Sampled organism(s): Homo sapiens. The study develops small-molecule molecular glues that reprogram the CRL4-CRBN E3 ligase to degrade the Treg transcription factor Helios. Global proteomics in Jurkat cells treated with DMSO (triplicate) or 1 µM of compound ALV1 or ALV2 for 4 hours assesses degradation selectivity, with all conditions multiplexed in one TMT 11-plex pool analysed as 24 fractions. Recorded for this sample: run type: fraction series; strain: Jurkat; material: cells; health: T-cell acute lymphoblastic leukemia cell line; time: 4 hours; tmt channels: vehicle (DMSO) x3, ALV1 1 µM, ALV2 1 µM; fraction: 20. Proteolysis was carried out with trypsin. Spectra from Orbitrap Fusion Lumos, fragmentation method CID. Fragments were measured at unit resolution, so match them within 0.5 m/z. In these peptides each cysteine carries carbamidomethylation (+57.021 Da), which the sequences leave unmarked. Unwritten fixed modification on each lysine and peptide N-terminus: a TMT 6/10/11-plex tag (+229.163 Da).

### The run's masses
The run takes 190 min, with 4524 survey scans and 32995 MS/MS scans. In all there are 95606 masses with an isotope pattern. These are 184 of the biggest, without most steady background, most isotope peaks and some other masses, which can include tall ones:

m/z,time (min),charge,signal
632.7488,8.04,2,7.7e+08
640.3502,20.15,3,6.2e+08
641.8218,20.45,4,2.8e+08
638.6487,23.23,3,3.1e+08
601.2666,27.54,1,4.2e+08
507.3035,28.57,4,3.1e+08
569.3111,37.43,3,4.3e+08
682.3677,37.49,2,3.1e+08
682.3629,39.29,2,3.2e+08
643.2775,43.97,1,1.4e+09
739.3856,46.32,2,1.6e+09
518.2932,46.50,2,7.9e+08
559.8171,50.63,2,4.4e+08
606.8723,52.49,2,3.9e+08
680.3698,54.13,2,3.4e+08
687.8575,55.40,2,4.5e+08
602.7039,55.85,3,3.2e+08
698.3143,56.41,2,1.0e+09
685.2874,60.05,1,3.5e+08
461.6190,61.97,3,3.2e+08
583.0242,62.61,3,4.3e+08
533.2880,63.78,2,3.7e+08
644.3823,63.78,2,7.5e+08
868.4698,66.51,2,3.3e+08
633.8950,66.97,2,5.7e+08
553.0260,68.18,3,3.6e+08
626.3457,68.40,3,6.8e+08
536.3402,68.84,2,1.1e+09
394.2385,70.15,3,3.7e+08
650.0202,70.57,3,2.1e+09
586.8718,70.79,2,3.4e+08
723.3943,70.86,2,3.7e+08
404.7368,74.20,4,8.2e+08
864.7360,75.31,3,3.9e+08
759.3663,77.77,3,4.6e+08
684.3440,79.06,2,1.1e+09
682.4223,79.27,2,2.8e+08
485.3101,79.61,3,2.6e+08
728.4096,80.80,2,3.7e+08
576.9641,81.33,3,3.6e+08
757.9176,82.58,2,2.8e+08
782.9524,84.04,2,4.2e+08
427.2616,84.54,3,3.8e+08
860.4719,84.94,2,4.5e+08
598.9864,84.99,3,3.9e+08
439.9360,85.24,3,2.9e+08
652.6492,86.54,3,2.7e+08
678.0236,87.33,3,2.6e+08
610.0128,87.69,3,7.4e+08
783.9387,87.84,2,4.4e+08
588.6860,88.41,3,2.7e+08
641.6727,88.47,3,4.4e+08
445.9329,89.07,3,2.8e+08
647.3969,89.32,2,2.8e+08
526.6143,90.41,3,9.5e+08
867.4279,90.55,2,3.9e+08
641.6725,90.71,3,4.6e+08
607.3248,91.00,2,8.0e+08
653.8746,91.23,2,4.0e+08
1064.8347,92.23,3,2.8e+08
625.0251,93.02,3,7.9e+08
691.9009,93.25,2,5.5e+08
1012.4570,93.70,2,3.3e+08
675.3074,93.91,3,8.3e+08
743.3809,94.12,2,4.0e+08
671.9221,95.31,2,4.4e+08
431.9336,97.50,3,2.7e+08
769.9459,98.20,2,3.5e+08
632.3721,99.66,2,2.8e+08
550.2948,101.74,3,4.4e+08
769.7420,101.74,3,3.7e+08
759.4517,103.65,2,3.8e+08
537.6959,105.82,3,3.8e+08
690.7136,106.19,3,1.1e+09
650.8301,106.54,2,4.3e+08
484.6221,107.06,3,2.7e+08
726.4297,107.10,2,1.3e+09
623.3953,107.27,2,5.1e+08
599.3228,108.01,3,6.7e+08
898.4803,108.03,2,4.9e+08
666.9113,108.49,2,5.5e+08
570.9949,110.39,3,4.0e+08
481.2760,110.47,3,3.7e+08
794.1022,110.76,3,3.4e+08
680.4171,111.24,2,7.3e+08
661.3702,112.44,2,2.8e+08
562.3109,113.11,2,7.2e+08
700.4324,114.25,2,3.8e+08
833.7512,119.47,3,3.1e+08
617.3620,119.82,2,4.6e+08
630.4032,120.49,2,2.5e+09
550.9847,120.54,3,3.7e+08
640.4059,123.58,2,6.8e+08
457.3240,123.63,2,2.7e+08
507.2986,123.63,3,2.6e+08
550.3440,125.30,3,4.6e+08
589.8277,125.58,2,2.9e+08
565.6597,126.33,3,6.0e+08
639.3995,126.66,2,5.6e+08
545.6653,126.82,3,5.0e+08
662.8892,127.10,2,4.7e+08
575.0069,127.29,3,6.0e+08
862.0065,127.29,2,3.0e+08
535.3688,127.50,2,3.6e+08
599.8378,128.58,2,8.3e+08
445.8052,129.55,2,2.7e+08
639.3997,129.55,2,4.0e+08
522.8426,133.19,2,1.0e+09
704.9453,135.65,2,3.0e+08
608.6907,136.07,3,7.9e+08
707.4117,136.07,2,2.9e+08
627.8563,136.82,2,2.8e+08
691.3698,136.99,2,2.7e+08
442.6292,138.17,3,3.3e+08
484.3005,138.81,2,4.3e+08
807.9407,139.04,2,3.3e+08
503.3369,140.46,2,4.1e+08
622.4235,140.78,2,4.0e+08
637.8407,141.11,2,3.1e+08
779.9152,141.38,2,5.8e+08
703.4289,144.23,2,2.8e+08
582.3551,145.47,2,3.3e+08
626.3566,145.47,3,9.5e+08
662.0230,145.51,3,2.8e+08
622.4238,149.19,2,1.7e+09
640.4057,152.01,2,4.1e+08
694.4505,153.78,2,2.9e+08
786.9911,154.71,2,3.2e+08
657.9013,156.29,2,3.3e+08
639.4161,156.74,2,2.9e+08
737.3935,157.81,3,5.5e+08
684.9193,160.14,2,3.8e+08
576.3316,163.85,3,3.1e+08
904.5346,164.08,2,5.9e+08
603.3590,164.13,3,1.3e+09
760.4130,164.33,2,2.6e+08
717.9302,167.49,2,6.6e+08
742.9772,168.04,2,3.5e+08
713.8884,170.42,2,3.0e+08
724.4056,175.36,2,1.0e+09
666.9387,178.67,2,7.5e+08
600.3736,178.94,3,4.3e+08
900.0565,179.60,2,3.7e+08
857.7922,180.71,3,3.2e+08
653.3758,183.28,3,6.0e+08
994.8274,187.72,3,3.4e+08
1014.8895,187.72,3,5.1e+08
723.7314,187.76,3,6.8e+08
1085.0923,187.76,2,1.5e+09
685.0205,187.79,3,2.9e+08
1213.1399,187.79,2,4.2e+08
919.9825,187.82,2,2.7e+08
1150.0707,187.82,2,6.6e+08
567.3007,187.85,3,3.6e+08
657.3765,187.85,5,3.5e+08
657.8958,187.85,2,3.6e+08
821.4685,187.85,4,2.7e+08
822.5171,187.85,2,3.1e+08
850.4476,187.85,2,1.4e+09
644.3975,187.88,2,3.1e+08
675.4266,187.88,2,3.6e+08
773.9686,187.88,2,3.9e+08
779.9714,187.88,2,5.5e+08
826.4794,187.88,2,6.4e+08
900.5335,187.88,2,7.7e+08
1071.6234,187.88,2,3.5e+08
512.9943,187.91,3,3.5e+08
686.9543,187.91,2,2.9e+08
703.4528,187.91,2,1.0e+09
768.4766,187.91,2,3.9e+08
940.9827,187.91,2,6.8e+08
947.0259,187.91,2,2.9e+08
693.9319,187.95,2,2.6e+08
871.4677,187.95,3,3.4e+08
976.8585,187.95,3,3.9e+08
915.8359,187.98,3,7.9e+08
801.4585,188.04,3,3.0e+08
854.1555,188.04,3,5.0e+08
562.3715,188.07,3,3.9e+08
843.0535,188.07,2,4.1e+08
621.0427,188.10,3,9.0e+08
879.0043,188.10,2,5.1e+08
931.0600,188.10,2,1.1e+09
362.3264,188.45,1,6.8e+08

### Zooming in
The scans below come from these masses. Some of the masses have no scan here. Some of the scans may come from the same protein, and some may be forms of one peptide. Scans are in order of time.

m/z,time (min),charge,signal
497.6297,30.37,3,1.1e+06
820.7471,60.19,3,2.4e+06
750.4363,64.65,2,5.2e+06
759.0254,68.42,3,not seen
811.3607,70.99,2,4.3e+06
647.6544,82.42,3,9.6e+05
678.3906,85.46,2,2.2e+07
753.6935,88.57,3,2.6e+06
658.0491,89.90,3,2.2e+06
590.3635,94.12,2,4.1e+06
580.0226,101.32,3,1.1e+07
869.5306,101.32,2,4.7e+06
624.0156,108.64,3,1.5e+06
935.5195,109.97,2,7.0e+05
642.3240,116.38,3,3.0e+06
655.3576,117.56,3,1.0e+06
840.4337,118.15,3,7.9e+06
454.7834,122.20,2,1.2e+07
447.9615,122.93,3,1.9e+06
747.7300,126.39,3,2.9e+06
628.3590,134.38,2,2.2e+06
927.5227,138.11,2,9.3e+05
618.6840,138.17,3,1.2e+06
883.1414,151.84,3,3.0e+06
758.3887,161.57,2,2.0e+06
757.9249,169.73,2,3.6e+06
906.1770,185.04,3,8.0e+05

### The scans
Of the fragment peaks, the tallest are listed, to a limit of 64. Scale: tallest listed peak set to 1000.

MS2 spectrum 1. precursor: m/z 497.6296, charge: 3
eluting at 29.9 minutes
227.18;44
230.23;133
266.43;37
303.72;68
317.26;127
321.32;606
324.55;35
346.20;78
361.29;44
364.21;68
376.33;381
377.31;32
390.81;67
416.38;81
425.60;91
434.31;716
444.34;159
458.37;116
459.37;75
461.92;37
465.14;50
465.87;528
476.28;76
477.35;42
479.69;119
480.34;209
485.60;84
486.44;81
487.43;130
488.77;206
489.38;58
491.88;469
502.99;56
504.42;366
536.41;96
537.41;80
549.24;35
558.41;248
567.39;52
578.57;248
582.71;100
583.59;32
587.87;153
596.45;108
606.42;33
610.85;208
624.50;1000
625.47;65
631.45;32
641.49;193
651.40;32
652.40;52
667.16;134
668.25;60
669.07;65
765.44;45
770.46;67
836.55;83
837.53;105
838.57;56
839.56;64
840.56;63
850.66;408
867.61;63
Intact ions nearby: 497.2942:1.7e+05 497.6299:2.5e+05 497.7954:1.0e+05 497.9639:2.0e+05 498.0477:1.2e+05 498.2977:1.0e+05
Putative peptide: SPPLPEHQK, 99%
Annotated peaks: 317.26 -> b1 | 321.32 -> y3^2 | 361.29 -> b5^2 | 376.33 -> y1 | 377.31 -> y1 M+1 | 434.31 -> y5^2 | 485.60 -> b7-H2O^2 | 487.43 -> y2-NH3 | 491.88 -> p-H2O^3 | 504.42 -> y2 | 558.41 -> b8^2 | 587.87 -> y8^2 | 606.42 -> b4-H2O | 624.50 -> b4 | 625.47 -> b4 M+1 | 641.49 -> y3 | 770.46 -> y4 | 850.66 -> b6 | 867.61 -> y5

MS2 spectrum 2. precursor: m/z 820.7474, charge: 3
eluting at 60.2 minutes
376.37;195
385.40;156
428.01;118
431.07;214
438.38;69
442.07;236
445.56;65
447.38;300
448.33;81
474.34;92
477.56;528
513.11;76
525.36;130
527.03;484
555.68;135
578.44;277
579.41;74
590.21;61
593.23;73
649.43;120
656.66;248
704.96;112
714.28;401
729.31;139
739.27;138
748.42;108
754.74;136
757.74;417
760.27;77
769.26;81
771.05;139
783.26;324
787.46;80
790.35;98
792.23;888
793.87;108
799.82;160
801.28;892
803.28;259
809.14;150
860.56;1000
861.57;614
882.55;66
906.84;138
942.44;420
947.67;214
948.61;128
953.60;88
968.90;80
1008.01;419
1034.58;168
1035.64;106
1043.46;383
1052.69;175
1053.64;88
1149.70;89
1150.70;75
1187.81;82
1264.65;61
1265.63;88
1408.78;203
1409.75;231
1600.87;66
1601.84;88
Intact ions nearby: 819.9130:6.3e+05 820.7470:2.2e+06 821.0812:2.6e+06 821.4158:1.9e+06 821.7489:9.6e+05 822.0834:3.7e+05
Putative peptide: AHSPM(ox)IAVGSDDSSPNAMAK, 99%
Annotated peaks: 376.37 -> y1 | 385.40 -> b5^2 | 431.07 -> y6^2 | 438.38 -> b2 | 442.07 -> b6^2 | 447.38 -> y2 | 448.33 -> y2 M+1 | 474.34 -> y7^2 | 477.56 -> b7^2 | 525.36 -> b3 | 527.03 -> b8^2 | 555.68 -> b9^2 | 578.44 -> y3 | 579.41 -> y3 M+1 | 649.43 -> y4 | 656.66 -> b11^2 | 704.96 -> y12^2 or b12-H2O^2 | 714.28 -> b12^2 | 748.42 -> b13-H2O^2 | 754.74 -> y13^2 | 757.74 -> b13^2 | 790.35 -> y14^2 | 792.23 -> b14-H2O^2 | 801.28 -> b14^2 | 860.56 -> y6 | 861.57 -> y6 M+1 | 882.55 -> b6 | 906.84 -> b16^2 | 942.44 -> b17^2 | 947.67 -> y7 | 948.61 -> y7 M+1 | 953.60 -> b7 | 968.90 -> y17^2 | 1043.46 -> b19^2 | 1052.69 -> b8 | 1053.64 -> b8 M+1 | 1149.70 -> y9 | 1150.70 -> y9 M+1 | 1264.65 -> y10 | 1408.78 -> y12 | 1600.87 -> b14

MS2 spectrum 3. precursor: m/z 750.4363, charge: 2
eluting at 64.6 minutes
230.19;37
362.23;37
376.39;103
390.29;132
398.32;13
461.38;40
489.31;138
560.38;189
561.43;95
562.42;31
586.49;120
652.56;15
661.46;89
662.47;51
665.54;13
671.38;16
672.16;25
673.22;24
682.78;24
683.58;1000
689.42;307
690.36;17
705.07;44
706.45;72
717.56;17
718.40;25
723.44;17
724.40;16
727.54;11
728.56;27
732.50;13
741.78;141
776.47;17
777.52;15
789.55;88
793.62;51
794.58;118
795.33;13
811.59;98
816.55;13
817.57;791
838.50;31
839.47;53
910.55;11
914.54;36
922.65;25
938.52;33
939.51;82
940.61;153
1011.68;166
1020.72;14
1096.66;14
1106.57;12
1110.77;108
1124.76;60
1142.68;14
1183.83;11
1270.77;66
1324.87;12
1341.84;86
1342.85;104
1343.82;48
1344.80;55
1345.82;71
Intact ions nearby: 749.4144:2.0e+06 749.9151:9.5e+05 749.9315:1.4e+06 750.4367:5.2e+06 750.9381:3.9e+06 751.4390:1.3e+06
Putative peptide: CVAEQPPLK, 99%
Annotated peaks: 362.23 -> a1 | 376.39 -> y1 | 390.29 -> b1 | 461.38 -> a2 | 489.31 -> b2 | 560.38 -> b3 | 561.43 -> b3 M+1 | 586.49 -> y3 | 661.46 -> a4 | 671.38 -> b4-H2O | 683.58 -> y4 | 689.42 -> b4 | 690.36 -> b4 M+1 | 741.78 -> p-H2O^2 | 789.55 -> a5 | 793.62 -> y5-H2O | 794.58 -> y5-NH3 | 811.59 -> y5 | 817.57 -> b5 | 914.54 -> b6 | 922.65 -> y6-H2O | 940.61 -> y6 | 1011.68 -> y7 | 1110.77 -> y8 | 1124.76 -> b8

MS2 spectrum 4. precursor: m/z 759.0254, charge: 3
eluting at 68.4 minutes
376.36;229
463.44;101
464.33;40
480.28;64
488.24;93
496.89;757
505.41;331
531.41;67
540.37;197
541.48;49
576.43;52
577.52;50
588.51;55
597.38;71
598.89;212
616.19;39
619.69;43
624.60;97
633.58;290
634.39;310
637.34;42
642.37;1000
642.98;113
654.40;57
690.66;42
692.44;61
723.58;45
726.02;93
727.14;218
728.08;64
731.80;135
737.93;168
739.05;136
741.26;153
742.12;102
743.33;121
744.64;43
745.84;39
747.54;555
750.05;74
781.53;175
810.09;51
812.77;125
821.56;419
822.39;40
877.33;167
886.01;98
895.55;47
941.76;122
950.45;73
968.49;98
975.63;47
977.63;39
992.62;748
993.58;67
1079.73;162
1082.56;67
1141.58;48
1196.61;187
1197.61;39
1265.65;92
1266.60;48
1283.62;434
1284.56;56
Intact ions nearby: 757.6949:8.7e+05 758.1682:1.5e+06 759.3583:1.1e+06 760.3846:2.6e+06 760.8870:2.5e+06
Putative peptide: YSPDEM(ox)NNSPNFEEK, 99%
Annotated peaks: 376.36 -> y1 | 480.28 -> b2 | 496.89 -> y6^2 | 505.41 -> y2 | 531.41 -> y7-H2O^2 | 540.37 -> y7^2 | 588.51 -> y8-H2O^2 | 597.38 -> y8^2 | 598.89 -> b8^2 | 633.58 -> b9-H2O^2 | 634.39 -> y3 | 642.37 -> b9^2 | 654.40 -> y9^2 | 692.44 -> b4 | 781.53 -> y4 | 821.56 -> b12^2 or b5 | 886.01 -> b13^2 | 895.55 -> y5 | 941.76 -> b14-H2O^2 or y14^2 | 968.49 -> b6 | 975.63 -> y6-NH3 | 992.62 -> y6 | 993.58 -> y6 M+1 | 1079.73 -> y7 | 1082.56 -> b7 | 1196.61 -> b8 | 1197.61 -> b8 M+1 | 1265.65 -> b9-H2O | 1283.62 -> b9 | 1284.56 -> b9 M+1

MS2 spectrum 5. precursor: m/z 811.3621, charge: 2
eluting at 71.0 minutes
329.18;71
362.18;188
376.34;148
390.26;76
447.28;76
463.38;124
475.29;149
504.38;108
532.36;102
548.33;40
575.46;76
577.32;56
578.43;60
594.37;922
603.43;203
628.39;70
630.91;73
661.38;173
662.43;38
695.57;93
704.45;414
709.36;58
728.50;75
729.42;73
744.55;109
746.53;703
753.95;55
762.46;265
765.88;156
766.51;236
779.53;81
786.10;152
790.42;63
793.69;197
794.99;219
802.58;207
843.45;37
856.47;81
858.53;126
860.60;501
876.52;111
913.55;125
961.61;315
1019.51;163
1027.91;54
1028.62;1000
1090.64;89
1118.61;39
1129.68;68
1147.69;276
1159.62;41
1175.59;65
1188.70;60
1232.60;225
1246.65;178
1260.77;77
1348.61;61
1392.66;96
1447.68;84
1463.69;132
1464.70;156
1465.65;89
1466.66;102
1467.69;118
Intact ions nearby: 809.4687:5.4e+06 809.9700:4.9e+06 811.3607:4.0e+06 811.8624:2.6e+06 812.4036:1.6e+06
Putative peptide: CGGVYFDCCVR, 99%
Annotated peaks: 362.18 -> a1 | 390.26 -> b1 | 447.28 -> b2 | 504.38 -> b3 | 575.46 -> a4 | 577.32 -> y4-NH3 | 594.37 -> y4 | 603.43 -> b4 | 709.36 -> y5 | 766.51 -> b5 | 802.58 -> p-H2O^2 | 856.47 -> y6 | 913.55 -> b6 | 1019.51 -> y7 | 1028.62 -> b7 | 1118.61 -> y8 | 1175.59 -> y9 | 1188.70 -> b8 | 1232.60 -> y10 | 1348.61 -> b9 | 1447.68 -> b10

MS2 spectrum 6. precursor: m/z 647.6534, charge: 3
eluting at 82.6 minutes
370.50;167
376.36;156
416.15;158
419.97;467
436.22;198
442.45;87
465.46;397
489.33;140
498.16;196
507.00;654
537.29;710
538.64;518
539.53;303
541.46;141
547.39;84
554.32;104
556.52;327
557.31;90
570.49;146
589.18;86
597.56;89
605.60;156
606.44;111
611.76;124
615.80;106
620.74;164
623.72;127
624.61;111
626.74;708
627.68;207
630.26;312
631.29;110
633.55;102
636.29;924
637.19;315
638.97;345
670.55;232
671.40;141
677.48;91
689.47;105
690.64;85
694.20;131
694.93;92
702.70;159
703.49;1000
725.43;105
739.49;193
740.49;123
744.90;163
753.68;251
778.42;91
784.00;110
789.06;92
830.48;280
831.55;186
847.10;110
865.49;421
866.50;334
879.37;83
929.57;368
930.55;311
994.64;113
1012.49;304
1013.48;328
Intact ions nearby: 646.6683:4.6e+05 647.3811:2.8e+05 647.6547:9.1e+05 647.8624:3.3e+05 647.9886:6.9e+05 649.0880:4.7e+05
Putative peptide: LVVECVM(ox)NN(deam)VTCTR, 75%; or LVVECVM(ox)N(deam)NVTCTR, 15%
Annotated peaks (best match): 376.36 -> y6^2 | 436.22 -> y3 | 442.45 -> b2 | 507.00 -> y8^2 | 537.29 -> y4 | 538.64 -> b7^2 | 541.46 -> b3 | 556.52 -> y9^2 | 636.29 -> y5 or y10^2 | 670.55 -> b4 | 753.68 -> b11^2 | 830.48 -> b5 | 831.55 -> b5 M+1 | 865.49 -> y7 | 929.57 -> b6 | 1012.49 -> y8

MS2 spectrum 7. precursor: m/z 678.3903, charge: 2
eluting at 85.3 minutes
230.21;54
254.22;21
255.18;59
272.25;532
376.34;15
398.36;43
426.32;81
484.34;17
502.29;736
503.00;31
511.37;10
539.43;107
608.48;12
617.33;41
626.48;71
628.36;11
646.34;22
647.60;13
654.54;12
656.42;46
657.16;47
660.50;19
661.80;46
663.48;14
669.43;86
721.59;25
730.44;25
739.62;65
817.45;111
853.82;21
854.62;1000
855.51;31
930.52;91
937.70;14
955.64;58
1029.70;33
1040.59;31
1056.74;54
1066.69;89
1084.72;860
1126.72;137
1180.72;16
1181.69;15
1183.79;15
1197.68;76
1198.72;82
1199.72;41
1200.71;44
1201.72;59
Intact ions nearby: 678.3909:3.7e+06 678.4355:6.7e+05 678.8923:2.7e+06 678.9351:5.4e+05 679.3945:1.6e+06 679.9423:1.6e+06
Putative peptide: PVLSIDTEPR, 99%
Annotated peaks: 254.22 -> y2-H2O | 255.18 -> y2-NH3 | 272.25 -> y2 | 398.36 -> a2 | 426.32 -> b2 | 484.34 -> y4-H2O | 502.29 -> y4 | 539.43 -> b3 | 608.48 -> b4-H2O | 617.33 -> y5 | 626.48 -> b4 | 669.43 -> p-H2O^2 | 721.59 -> b5-H2O | 730.44 -> y6 | 739.62 -> b5 | 817.45 -> y7 | 854.62 -> b6 | 855.51 -> b6 M+1 | 930.52 -> y8 | 955.64 -> b7 | 1029.70 -> y9 | 1056.74 -> a8 | 1066.69 -> b8-H2O | 1084.72 -> b8

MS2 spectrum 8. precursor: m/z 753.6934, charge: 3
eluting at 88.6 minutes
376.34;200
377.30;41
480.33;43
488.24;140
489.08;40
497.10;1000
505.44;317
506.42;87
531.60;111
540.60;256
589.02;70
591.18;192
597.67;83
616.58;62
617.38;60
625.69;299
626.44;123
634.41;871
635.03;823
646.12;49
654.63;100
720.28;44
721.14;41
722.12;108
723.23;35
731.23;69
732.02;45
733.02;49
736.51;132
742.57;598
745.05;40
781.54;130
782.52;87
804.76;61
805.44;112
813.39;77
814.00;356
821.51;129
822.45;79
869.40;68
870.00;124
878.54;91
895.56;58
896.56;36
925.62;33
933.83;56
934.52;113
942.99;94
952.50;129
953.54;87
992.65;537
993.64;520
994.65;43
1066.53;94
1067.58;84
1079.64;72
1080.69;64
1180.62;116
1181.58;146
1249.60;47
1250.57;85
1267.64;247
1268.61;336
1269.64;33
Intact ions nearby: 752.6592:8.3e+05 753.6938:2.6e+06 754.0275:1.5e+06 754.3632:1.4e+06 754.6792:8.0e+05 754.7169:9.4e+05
Relative to scan 4, this peptide measures about 16.00 Da lighter. Shared peaks include that scan's y4, y5, y6, y6^2, y7, y7^2, y8^2 and y9^2. Moved by the same mass, divided by the ion's charge: scan 4's b6 to 952.50, b7 to 1066.53, b8 to 1180.62, b8^2 to 591.18, b9 to 1267.64.
Putative peptide: YSPDEMNNSPNFEEK, 99%
Annotated peaks: 376.34 -> y1 | 377.30 -> y1 M+1 | 480.33 -> b2 | 497.10 -> y6^2 | 505.44 -> y2 | 506.42 -> y2 M+1 | 531.60 -> y7-H2O^2 | 540.60 -> y7^2 | 591.18 -> b8^2 | 597.67 -> y8^2 | 634.41 -> y3 | 654.63 -> y9^2 | 781.54 -> y4 | 813.39 -> b12^2 | 821.51 -> b5 | 822.45 -> b5 M+1 | 895.56 -> y5 | 896.56 -> y5 M+1 | 952.50 -> b6 | 953.54 -> b6 M+1 | 992.65 -> y6 | 1066.53 -> b7 | 1079.64 -> y7 | 1180.62 -> b8 | 1249.60 -> b9-H2O | 1250.57 -> b9-NH3 | 1267.64 -> b9

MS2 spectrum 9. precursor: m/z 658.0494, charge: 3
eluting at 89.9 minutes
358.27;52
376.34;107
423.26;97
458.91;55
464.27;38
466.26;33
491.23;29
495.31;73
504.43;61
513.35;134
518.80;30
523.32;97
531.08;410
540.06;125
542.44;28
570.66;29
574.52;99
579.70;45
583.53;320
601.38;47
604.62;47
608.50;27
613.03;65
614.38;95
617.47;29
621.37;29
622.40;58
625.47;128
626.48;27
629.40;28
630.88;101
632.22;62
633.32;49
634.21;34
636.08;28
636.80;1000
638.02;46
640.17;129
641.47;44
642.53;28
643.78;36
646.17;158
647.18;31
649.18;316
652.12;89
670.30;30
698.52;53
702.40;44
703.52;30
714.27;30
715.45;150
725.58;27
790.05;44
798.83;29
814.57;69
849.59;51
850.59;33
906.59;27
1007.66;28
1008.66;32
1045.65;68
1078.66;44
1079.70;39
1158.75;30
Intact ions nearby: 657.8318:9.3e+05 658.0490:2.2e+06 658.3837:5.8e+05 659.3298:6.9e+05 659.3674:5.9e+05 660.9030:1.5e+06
Putative peptide: VQLQM(ox)AELVTTHK, 90%
Annotated peaks: 376.34 -> y1 | 423.26 -> b5^2 | 495.31 -> y2-H2O | 513.35 -> y2 | 523.32 -> b7^2 | 542.44 -> a3 | 614.38 -> y3 | 652.12 -> p-H2O^3 | 698.52 -> b4 | 715.45 -> y4 | 814.57 -> y5 | 1045.65 -> b7 | 1158.75 -> b8

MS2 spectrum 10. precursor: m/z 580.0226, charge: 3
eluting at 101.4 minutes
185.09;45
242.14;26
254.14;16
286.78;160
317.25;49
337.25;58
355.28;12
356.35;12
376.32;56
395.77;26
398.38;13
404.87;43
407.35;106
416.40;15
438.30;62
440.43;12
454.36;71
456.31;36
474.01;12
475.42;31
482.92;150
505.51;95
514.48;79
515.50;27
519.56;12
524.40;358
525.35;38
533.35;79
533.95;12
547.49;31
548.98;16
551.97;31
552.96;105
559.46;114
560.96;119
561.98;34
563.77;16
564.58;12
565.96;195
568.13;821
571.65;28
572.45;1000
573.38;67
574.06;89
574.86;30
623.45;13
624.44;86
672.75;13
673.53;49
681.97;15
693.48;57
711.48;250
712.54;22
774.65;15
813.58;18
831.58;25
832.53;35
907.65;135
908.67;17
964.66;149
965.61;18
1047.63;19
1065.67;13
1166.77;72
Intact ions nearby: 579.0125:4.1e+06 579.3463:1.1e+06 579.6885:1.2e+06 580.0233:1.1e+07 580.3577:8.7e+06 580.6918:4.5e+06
Putative peptide: SPPLSPVGTTPVK, 99%
Annotated peaks: 286.78 -> y3^2 | 317.25 -> b1 | 337.25 -> y4^2 | 376.32 -> y1 | 395.77 -> b6-H2O^2 | 404.87 -> b6^2 | 407.35 -> y6-H2O^2 | 454.36 -> b7^2 | 475.42 -> y2 | 482.92 -> b8^2 | 505.51 -> y8-H2O^2 | 514.48 -> y8^2 | 524.40 -> b9-H2O^2 | 533.35 -> b9^2 | 572.45 -> y3 | 573.38 -> y3 M+1 | 574.06 -> p-H2O^3 | 624.44 -> b4 | 673.53 -> y4 | 693.48 -> b5-H2O | 711.48 -> b5 or y12^2 | 831.58 -> y6 | 907.65 -> b7 | 908.67 -> b7 M+1 | 964.66 -> b8 | 965.61 -> b8 M+1 | 1065.67 -> b9 | 1166.77 -> b10

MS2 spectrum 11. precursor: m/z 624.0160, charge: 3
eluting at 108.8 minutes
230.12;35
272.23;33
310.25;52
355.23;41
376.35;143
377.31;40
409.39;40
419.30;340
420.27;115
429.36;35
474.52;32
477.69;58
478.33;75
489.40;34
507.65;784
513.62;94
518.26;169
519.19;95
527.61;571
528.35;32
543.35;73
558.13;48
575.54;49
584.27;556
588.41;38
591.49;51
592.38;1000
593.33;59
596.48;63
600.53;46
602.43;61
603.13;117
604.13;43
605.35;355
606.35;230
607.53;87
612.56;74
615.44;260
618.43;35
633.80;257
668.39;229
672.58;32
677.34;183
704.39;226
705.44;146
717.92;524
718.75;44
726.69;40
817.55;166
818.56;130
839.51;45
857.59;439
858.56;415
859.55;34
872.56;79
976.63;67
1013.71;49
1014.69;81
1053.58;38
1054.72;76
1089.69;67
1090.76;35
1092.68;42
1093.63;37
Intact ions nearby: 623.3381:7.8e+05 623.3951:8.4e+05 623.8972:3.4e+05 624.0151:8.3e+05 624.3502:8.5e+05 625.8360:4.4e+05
Putative peptide: AIEEGQPVLVSVPM(ox)R, 99%
Annotated peaks: 409.39 -> y7^2 | 419.30 -> y3 | 420.27 -> y3 M+1 | 507.65 -> y9^2 | 518.26 -> y4 | 527.61 -> b8^2 | 543.35 -> b3 | 584.27 -> b9^2 | 588.41 -> y5-NH3 | 605.35 -> y5 | 633.80 -> b10^2 | 677.34 -> b11^2 | 704.39 -> y6 | 817.55 -> y7 | 857.59 -> b6 | 1013.71 -> y9 | 1053.58 -> b8

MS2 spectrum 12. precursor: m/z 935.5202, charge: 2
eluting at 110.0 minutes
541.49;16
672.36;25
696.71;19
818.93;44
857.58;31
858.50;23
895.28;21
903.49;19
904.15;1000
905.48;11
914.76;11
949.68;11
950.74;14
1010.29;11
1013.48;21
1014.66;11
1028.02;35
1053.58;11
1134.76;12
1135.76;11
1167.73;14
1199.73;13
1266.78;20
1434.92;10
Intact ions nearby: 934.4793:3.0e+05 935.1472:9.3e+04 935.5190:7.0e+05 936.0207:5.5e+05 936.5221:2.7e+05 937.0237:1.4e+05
Same neutral mass as scan 11, at another charge. The peaks in common include that scan's b6, b8 and y9.
Putative peptide: AIEEGQPVLVSVPM(ox)R, 60%
Annotated peaks: 672.36 -> b4 | 857.58 -> b6 | 1013.48 -> y9 | 1014.66 -> y9 M+1 | 1053.58 -> b8

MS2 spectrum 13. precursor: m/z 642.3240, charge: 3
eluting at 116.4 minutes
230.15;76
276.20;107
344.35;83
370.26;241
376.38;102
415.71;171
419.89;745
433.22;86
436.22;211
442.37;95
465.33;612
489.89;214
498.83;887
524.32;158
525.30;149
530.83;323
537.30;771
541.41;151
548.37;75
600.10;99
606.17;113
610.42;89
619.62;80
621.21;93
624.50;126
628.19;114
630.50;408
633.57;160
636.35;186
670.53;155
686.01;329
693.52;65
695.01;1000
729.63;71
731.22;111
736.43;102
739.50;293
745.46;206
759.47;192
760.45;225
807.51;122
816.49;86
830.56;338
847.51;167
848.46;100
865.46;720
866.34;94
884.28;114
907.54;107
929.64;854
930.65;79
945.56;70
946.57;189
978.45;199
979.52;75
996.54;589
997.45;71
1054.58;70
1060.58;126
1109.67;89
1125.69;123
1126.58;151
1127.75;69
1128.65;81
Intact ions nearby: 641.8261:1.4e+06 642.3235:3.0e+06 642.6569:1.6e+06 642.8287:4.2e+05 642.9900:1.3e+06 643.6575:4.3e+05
Putative peptide: LVVECVMNN(deam)VTCTR, 70%; or LVVECVMN(deam)NVTCTR, 25%
Annotated peaks (best match): 276.20 -> y2 | 376.38 -> y6^2 | 433.22 -> y7^2 | 436.22 -> y3 | 442.37 -> b2 | 465.33 -> b6^2 | 489.89 -> y8-H2O^2 | 498.83 -> y8^2 | 530.83 -> b7^2 | 537.30 -> y4 | 541.41 -> b3 | 548.37 -> y9^2 | 628.19 -> y10^2 | 636.35 -> y5 | 670.53 -> b4 | 686.01 -> b10-H2O^2 | 695.01 -> b10^2 | 736.43 -> b11-H2O^2 | 745.46 -> b11^2 | 816.49 -> b12-H2O^2 | 830.56 -> b5 | 865.46 -> y7 | 866.34 -> y7 M+1 | 929.64 -> b6 | 930.65 -> b6 M+1 | 978.45 -> y8-H2O | 979.52 -> y8-H2O M+1 | 996.54 -> y8 | 997.45 -> y8 M+1 | 1060.58 -> b7

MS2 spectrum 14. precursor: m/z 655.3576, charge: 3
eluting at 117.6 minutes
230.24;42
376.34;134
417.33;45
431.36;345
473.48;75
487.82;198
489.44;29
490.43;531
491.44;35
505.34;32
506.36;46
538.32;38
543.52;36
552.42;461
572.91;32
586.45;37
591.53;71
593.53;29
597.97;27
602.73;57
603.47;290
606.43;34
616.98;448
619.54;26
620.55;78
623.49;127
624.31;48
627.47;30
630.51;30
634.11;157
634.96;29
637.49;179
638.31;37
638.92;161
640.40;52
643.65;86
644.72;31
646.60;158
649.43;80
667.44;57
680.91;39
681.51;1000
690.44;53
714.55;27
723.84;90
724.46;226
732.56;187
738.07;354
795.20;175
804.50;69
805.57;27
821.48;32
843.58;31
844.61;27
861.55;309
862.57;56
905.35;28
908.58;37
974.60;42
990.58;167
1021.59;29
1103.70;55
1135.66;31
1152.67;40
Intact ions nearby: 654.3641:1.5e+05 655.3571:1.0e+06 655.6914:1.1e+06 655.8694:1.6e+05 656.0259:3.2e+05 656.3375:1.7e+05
Putative peptide: LYSMHLEEEINK, 99%
Annotated peaks: 376.34 -> y1 | 431.36 -> b5^2 or y5^2 | 487.82 -> b6^2 | 490.43 -> y2 | 491.44 -> y2 M+1 | 506.36 -> b2 | 552.42 -> y7^2 or b7^2 | 586.45 -> y3-NH3 | 593.53 -> b3 | 603.47 -> y3 | 616.98 -> b8^2 | 681.51 -> b9^2 | 714.55 -> y4-H2O | 724.46 -> b4 | 732.56 -> y4 | 738.07 -> b10^2 | 795.20 -> b11^2 | 861.55 -> y5 or b5 | 974.60 -> b6 | 990.58 -> y6

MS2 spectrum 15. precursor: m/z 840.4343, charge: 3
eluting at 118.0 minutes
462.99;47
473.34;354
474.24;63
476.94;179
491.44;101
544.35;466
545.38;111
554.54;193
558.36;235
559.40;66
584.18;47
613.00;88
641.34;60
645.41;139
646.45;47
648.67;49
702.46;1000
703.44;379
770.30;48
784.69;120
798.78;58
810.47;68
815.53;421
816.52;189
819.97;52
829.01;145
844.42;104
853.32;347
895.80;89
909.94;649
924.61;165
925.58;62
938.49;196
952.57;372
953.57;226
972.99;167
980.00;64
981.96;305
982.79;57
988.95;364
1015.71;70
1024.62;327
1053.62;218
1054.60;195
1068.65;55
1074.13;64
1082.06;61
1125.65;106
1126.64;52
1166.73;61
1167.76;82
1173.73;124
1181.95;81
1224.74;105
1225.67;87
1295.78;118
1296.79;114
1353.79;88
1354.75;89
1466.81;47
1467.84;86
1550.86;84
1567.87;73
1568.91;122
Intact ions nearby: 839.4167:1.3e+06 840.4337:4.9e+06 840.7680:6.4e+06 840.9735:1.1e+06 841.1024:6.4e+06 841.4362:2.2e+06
Putative peptide: QDAPPWGSGVELTHLGSPSAQR, 99%
Annotated peaks: 473.34 -> b2 | 474.24 -> b2 M+1 | 476.94 -> y9^2 | 491.44 -> b7^2 | 544.35 -> b3 | 545.38 -> b3 M+1 | 558.36 -> y5 | 559.40 -> y5 M+1 | 584.18 -> y11^2 | 613.00 -> b10^2 | 641.34 -> b4 | 645.41 -> y6 | 646.45 -> y6 M+1 | 648.67 -> y12^2 | 702.46 -> y7 | 703.44 -> y7 M+1 | 770.30 -> y15^2 | 784.69 -> b13^2 | 798.78 -> y16^2 | 815.53 -> y8 | 816.52 -> y8 M+1 | 853.32 -> b14^2 | 909.94 -> b15^2 | 924.61 -> b6 | 925.58 -> b6 M+1 | 952.57 -> y9 | 953.57 -> y9 M+1 | 981.96 -> b17^2 | 988.95 -> y19^2 | 1053.62 -> y10 | 1068.65 -> b8 | 1125.65 -> b9 | 1126.64 -> b9 M+1 | 1166.73 -> y11 | 1224.74 -> b10 | 1225.67 -> b10 M+1 | 1295.78 -> y12 | 1296.79 -> y12 M+1 | 1353.79 -> b11 | 1354.75 -> b11 M+1 | 1466.81 -> b12 | 1550.86 -> b13-NH3 | 1567.87 -> b13

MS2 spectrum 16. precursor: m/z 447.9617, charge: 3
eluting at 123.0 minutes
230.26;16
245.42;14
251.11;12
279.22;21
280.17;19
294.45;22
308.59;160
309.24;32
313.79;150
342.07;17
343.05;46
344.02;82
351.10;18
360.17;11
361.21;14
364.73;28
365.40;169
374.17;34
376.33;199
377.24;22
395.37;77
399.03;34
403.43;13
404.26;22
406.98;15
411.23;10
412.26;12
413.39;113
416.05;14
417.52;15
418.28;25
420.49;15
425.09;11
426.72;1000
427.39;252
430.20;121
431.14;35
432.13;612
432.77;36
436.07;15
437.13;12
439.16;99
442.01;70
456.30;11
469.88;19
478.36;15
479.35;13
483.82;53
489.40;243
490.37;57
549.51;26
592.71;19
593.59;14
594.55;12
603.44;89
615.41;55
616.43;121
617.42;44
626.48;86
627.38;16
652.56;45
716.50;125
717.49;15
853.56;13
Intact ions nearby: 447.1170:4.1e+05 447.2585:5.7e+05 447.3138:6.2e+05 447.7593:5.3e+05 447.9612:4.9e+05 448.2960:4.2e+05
Putative peptide: LM(ox)LLHIK, 99%
Annotated peaks: 313.79 -> y3^2 | 376.33 -> y1 | 377.24 -> y1 M+1 | 426.72 -> y5^2 | 442.01 -> p-H2O^3 | 483.82 -> b6^2 | 489.40 -> y2 | 490.37 -> b2 | 603.44 -> b3 | 626.48 -> y3 | 627.38 -> y3 M+1 | 716.50 -> b4 | 717.49 -> b4 M+1

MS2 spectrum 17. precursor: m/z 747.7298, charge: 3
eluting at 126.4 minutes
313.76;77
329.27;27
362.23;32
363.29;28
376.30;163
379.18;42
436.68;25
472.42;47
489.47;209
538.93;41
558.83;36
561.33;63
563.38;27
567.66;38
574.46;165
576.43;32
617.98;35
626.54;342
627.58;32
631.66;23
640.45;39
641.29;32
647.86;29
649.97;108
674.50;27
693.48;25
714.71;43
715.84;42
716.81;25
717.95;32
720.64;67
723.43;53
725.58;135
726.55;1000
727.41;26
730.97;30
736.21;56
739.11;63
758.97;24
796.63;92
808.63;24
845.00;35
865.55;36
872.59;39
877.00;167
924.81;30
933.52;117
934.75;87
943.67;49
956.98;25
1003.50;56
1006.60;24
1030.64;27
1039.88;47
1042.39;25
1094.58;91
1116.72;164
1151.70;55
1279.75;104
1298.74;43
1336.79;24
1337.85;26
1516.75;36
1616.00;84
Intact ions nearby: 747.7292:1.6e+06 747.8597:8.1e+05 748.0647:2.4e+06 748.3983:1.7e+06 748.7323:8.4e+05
Putative peptide: VSM(ox)SSQNDGFFAVHLK, 99%
Annotated peaks: 313.76 -> y3^2 | 329.27 -> b1 | 376.30 -> y1 | 489.47 -> y2 | 538.93 -> b8-H2O^2 | 563.38 -> b3 | 574.46 -> y8^2 | 576.43 -> b9^2 | 626.54 -> y3 | 627.58 -> y3 M+1 | 649.97 -> b10^2 | 723.43 -> b11^2 | 725.58 -> y4 | 758.97 -> b12^2 | 796.63 -> y5 | 808.63 -> b13^2 | 865.55 -> b6 | 877.00 -> b14^2 | 933.52 -> b15^2 | 943.67 -> y6 | 956.98 -> y15^2 | 1094.58 -> b8 | 1151.70 -> b9 | 1298.74 -> b10 | 1516.75 -> b12 | 1616.00 -> b13

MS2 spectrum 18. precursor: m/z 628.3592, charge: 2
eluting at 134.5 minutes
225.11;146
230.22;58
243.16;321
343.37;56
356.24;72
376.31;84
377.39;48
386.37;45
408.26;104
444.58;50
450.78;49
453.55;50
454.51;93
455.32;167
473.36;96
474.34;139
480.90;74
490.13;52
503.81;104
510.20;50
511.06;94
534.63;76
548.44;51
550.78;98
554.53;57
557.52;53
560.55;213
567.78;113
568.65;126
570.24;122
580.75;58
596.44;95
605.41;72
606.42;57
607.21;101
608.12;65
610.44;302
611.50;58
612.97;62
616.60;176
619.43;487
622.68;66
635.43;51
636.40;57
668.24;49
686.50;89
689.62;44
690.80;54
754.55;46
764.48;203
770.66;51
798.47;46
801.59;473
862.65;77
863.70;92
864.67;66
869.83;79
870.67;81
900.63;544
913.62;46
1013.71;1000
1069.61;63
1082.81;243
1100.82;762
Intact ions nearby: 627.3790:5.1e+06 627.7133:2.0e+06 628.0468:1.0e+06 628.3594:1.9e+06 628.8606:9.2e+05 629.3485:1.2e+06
Putative peptide: ITLEDVISH, 99%
Annotated peaks: 225.11 -> y2-H2O | 243.16 -> y2 | 343.37 -> b1 | 356.24 -> y3 | 455.32 -> y4 | 557.52 -> b3 | 570.24 -> y5 | 619.43 -> p-H2O^2 | 686.50 -> b4 | 801.59 -> b5 | 900.63 -> b6 | 913.62 -> y8 | 1013.71 -> b7 | 1082.81 -> b8-H2O | 1100.82 -> b8

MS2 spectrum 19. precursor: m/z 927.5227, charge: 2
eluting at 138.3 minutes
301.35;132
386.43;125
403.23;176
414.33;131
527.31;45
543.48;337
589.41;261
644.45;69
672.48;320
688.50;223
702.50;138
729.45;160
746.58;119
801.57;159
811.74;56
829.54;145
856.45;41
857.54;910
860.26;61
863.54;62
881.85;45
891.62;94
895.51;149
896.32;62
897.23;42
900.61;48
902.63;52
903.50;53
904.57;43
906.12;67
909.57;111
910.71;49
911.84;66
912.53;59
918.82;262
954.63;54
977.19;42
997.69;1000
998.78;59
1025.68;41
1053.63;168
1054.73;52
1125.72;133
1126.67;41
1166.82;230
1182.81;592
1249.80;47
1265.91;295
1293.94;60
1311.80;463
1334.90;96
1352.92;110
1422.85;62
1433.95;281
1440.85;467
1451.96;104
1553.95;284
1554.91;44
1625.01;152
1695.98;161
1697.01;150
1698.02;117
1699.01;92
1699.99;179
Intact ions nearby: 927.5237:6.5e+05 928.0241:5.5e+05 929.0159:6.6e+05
Relative to scan 11, this peptide measures about 16.00 Da lighter. Recurring here: scan 11's b3, b6 and b8. Shifted by that mass: scan 11's y3 to 403.23, y5 to 589.41, y6 to 688.50, y7 to 801.57, y9 to 997.69.
Putative peptide: AIEEGQPVLVSVPMR, 99%
Annotated peaks: 301.35 -> b1 | 386.43 -> a2 | 403.23 -> y3 | 414.33 -> b2 | 543.48 -> b3 | 589.41 -> y5 | 644.45 -> a4 | 672.48 -> b4 | 688.50 -> y6 | 729.45 -> b5 | 801.57 -> y7 | 829.54 -> a6 | 857.54 -> b6 | 900.61 -> y8 | 918.82 -> p-H2O^2 | 954.63 -> b7 | 997.69 -> y9 | 998.78 -> y9 M+1 | 1025.68 -> a8 | 1053.63 -> b8 | 1054.73 -> b8 M+1 | 1125.72 -> y10 | 1126.67 -> y10 M+1 | 1166.82 -> b9 | 1182.81 -> y11 | 1265.91 -> b10 | 1293.94 -> y12-H2O | 1311.80 -> y12 | 1334.90 -> b11-H2O | 1352.92 -> b11 | 1422.85 -> y13-H2O | 1433.95 -> b12-H2O | 1440.85 -> y13 | 1451.96 -> b12 | 1553.95 -> y14 | 1554.91 -> y14 M+1

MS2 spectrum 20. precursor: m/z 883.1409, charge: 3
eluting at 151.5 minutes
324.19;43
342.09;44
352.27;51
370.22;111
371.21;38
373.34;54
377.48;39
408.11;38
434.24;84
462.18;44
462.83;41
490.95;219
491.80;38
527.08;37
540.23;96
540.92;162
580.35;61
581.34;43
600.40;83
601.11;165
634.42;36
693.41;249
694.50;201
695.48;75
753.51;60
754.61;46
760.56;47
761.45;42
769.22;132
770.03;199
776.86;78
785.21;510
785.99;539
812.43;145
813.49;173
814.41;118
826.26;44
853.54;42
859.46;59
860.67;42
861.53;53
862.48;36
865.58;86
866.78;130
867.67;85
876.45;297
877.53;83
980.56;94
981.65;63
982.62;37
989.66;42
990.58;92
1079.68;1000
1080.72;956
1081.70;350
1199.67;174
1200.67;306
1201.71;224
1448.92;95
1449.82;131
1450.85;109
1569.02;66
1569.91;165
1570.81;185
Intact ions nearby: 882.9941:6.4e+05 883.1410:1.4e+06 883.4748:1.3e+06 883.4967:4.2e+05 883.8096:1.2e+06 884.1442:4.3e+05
Putative peptide: IPNQALGGVPGSQPLLPSGM(ox)DPTR, 90%
Annotated peaks: 373.34 -> y3 | 490.95 -> b8^2 | 600.40 -> y11^2 | 753.51 -> b5 | 785.21 -> y15^2 | 859.46 -> y8-NH3 | 866.78 -> b6 | 867.67 -> b6 M+1 | 876.45 -> y8 | 877.53 -> y8 M+1 | 980.56 -> b8 | 981.65 -> b8 M+1 | 989.66 -> y9 | 1079.68 -> b9 | 1199.67 -> y11 | 1448.92 -> b13 | 1569.02 -> y15

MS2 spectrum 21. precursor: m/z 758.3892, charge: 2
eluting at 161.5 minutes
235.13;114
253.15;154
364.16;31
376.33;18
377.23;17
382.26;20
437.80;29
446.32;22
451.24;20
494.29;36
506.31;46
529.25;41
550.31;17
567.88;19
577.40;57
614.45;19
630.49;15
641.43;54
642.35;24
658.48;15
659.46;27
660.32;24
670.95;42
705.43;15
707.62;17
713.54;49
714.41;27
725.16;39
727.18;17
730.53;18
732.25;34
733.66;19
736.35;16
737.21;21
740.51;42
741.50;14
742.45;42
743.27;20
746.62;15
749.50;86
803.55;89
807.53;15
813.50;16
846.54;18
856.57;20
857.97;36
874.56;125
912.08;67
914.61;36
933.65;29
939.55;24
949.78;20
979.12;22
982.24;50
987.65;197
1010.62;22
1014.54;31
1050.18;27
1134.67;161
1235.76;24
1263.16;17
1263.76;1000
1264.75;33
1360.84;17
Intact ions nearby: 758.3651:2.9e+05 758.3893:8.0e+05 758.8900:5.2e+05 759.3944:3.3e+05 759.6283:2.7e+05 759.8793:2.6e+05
Putative peptide: no confident match

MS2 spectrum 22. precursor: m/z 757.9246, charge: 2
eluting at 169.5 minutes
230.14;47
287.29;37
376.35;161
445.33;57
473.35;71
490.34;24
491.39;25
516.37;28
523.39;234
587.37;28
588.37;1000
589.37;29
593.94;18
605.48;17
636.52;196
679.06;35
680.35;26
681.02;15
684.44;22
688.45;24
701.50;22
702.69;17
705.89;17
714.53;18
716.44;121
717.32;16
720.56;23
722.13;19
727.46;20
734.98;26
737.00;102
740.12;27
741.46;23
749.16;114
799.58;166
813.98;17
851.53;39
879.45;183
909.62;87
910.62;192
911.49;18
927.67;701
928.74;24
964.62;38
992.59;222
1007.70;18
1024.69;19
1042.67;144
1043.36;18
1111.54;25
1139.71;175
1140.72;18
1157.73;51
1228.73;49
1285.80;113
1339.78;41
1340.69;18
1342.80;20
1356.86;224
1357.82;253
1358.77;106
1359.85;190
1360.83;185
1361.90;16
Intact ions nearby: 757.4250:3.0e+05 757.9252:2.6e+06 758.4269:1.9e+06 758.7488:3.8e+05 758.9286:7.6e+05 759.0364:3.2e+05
Putative peptide: GWDQYLFK, 99%
Annotated peaks: 287.29 -> b1 | 376.35 -> y1 | 445.33 -> a2 | 473.35 -> b2 | 523.39 -> y2 | 588.37 -> b3 | 589.37 -> b3 M+1 | 636.52 -> y3 | 688.45 -> a4 | 716.44 -> b4 | 717.32 -> b4 M+1 | 749.16 -> p-H2O^2 | 799.58 -> y4 | 851.53 -> a5 | 879.45 -> b5 | 909.62 -> y5-H2O | 910.62 -> y5-NH3 | 911.49 -> y5-NH3 M+1 | 927.67 -> y5 | 928.74 -> y5 M+1 | 964.62 -> a6 | 992.59 -> b6 | 1042.67 -> y6 | 1139.71 -> b7 | 1140.72 -> b7 M+1 | 1228.73 -> y7

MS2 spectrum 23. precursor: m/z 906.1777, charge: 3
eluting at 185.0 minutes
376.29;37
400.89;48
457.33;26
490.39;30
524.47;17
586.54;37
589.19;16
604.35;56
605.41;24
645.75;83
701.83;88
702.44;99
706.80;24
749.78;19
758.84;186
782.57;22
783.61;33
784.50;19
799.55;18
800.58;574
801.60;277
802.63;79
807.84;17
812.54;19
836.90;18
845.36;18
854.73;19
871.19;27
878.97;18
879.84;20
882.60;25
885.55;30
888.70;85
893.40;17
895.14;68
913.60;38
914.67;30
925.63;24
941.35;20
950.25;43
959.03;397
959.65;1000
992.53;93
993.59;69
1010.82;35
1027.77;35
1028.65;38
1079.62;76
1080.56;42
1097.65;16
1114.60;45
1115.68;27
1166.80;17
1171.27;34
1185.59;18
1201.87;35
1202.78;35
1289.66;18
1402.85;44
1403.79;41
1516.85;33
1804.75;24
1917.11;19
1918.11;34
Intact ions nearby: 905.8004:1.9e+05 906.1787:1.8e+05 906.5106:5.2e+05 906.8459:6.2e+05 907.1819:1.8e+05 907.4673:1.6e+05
Putative peptide: LSN(deam)SSSSVSPLILSSNLPVNNK, 90%
Annotated peaks: 376.29 -> y1 | 400.89 -> y5^2 | 457.33 -> y6^2 | 490.39 -> y2 | 604.35 -> y3 | 605.41 -> y3 M+1 | 645.75 -> b11^2 | 701.83 -> b12^2 | 758.84 -> b13^2 | 782.57 -> y5-H2O | 800.58 -> y5 | 801.60 -> y5 M+1 | 913.60 -> y6 | 950.25 -> b17-H2O^2 | 959.03 -> b17^2 | 992.53 -> b8 | 993.59 -> b8 M+1 | 1027.77 -> y7 | 1079.62 -> b9 | 1080.56 -> b9 M+1 | 1114.60 -> y8 | 1115.68 -> y8 M+1 | 1171.27 -> b21^2 | 1289.66 -> b11 | 1402.85 -> b12 | 1403.79 -> b12 M+1 | 1917.11 -> b17

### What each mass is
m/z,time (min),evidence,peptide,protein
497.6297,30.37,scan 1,SPPLPEHQK,CHAMP1
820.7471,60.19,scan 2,AHSPM(ox)IAVGSDDSSPNAMAK,SEH1L
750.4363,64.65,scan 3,CVAEQPPLK,GSE1
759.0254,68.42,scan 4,YSPDEM(ox)NNSPNFEEK,GSE1
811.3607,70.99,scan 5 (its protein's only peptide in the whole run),CGGVYFDCCVR,LRRC58 (rests on one peptide)
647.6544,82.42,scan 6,LVVECVM(ox)NN(deam)VTCTR (site uncertain),FABP5
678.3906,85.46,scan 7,PVLSIDTEPR,CHAMP1
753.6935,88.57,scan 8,YSPDEMNNSPNFEEK,GSE1
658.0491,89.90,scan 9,VQLQM(ox)AELVTTHK,RABEP2
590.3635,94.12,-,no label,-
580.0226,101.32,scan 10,SPPLSPVGTTPVK,C2orf49
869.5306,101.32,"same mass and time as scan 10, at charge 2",SPPLSPVGTTPVK,C2orf49
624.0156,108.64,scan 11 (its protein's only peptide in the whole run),AIEEGQPVLVSVPM(ox)R,RASAL3 (rests on one peptide)
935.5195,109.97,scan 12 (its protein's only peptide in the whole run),AIEEGQPVLVSVPM(ox)R (uncertain),"RASAL3, if the peptide is right (rests on one peptide)"
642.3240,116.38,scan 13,LVVECVMNN(deam)VTCTR (site uncertain),FABP5
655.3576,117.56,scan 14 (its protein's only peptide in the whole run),LYSMHLEEEINK,MTRF1L (rests on one peptide)
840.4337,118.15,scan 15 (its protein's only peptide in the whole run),QDAPPWGSGVELTHLGSPSAQR,PSD4 (rests on one peptide)
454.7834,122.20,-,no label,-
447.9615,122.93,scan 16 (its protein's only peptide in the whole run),LM(ox)LLHIK,AGPAT1 (rests on one peptide)
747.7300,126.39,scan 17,VSM(ox)SSQNDGFFAVHLK,MYO1B
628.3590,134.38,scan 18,ITLEDVISH,IQGAP2
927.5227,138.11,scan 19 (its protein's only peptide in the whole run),AIEEGQPVLVSVPMR,RASAL3 (rests on one peptide)
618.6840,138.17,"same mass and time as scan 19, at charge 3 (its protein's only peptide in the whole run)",AIEEGQPVLVSVPMR,RASAL3 (rests on one peptide)
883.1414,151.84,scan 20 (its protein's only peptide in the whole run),IPNQALGGVPGSQPLLPSGM(ox)DPTR,SSBP2 (rests on one peptide)
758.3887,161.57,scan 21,no label,-
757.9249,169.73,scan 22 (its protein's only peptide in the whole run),GWDQYLFK,FBXW11 (rests on one peptide)
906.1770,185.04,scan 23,LSN(deam)SSSSVSPLILSSNLPVNNK,C2orf49

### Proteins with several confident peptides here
- Scans 1 and 7: 2 peptides of Chromosome alignment-maintaining phosphoprotein 1 (CHAMP1, Q96JM3). These scans cover residues 108-116 and 517-526 of its 812 residues.
- Scans 3, 4 and 8: 2 peptides of Genetic suppressor element 1 (GSE1, Q14687). These scans cover residues 777-785 and 849-863 of its 1217 residues.
- Scans 10 and 23: 2 peptides of Ashwin (C2orf49, Q9BVC5). These scans cover residues 142-163 and 189-201 of its 232 residues.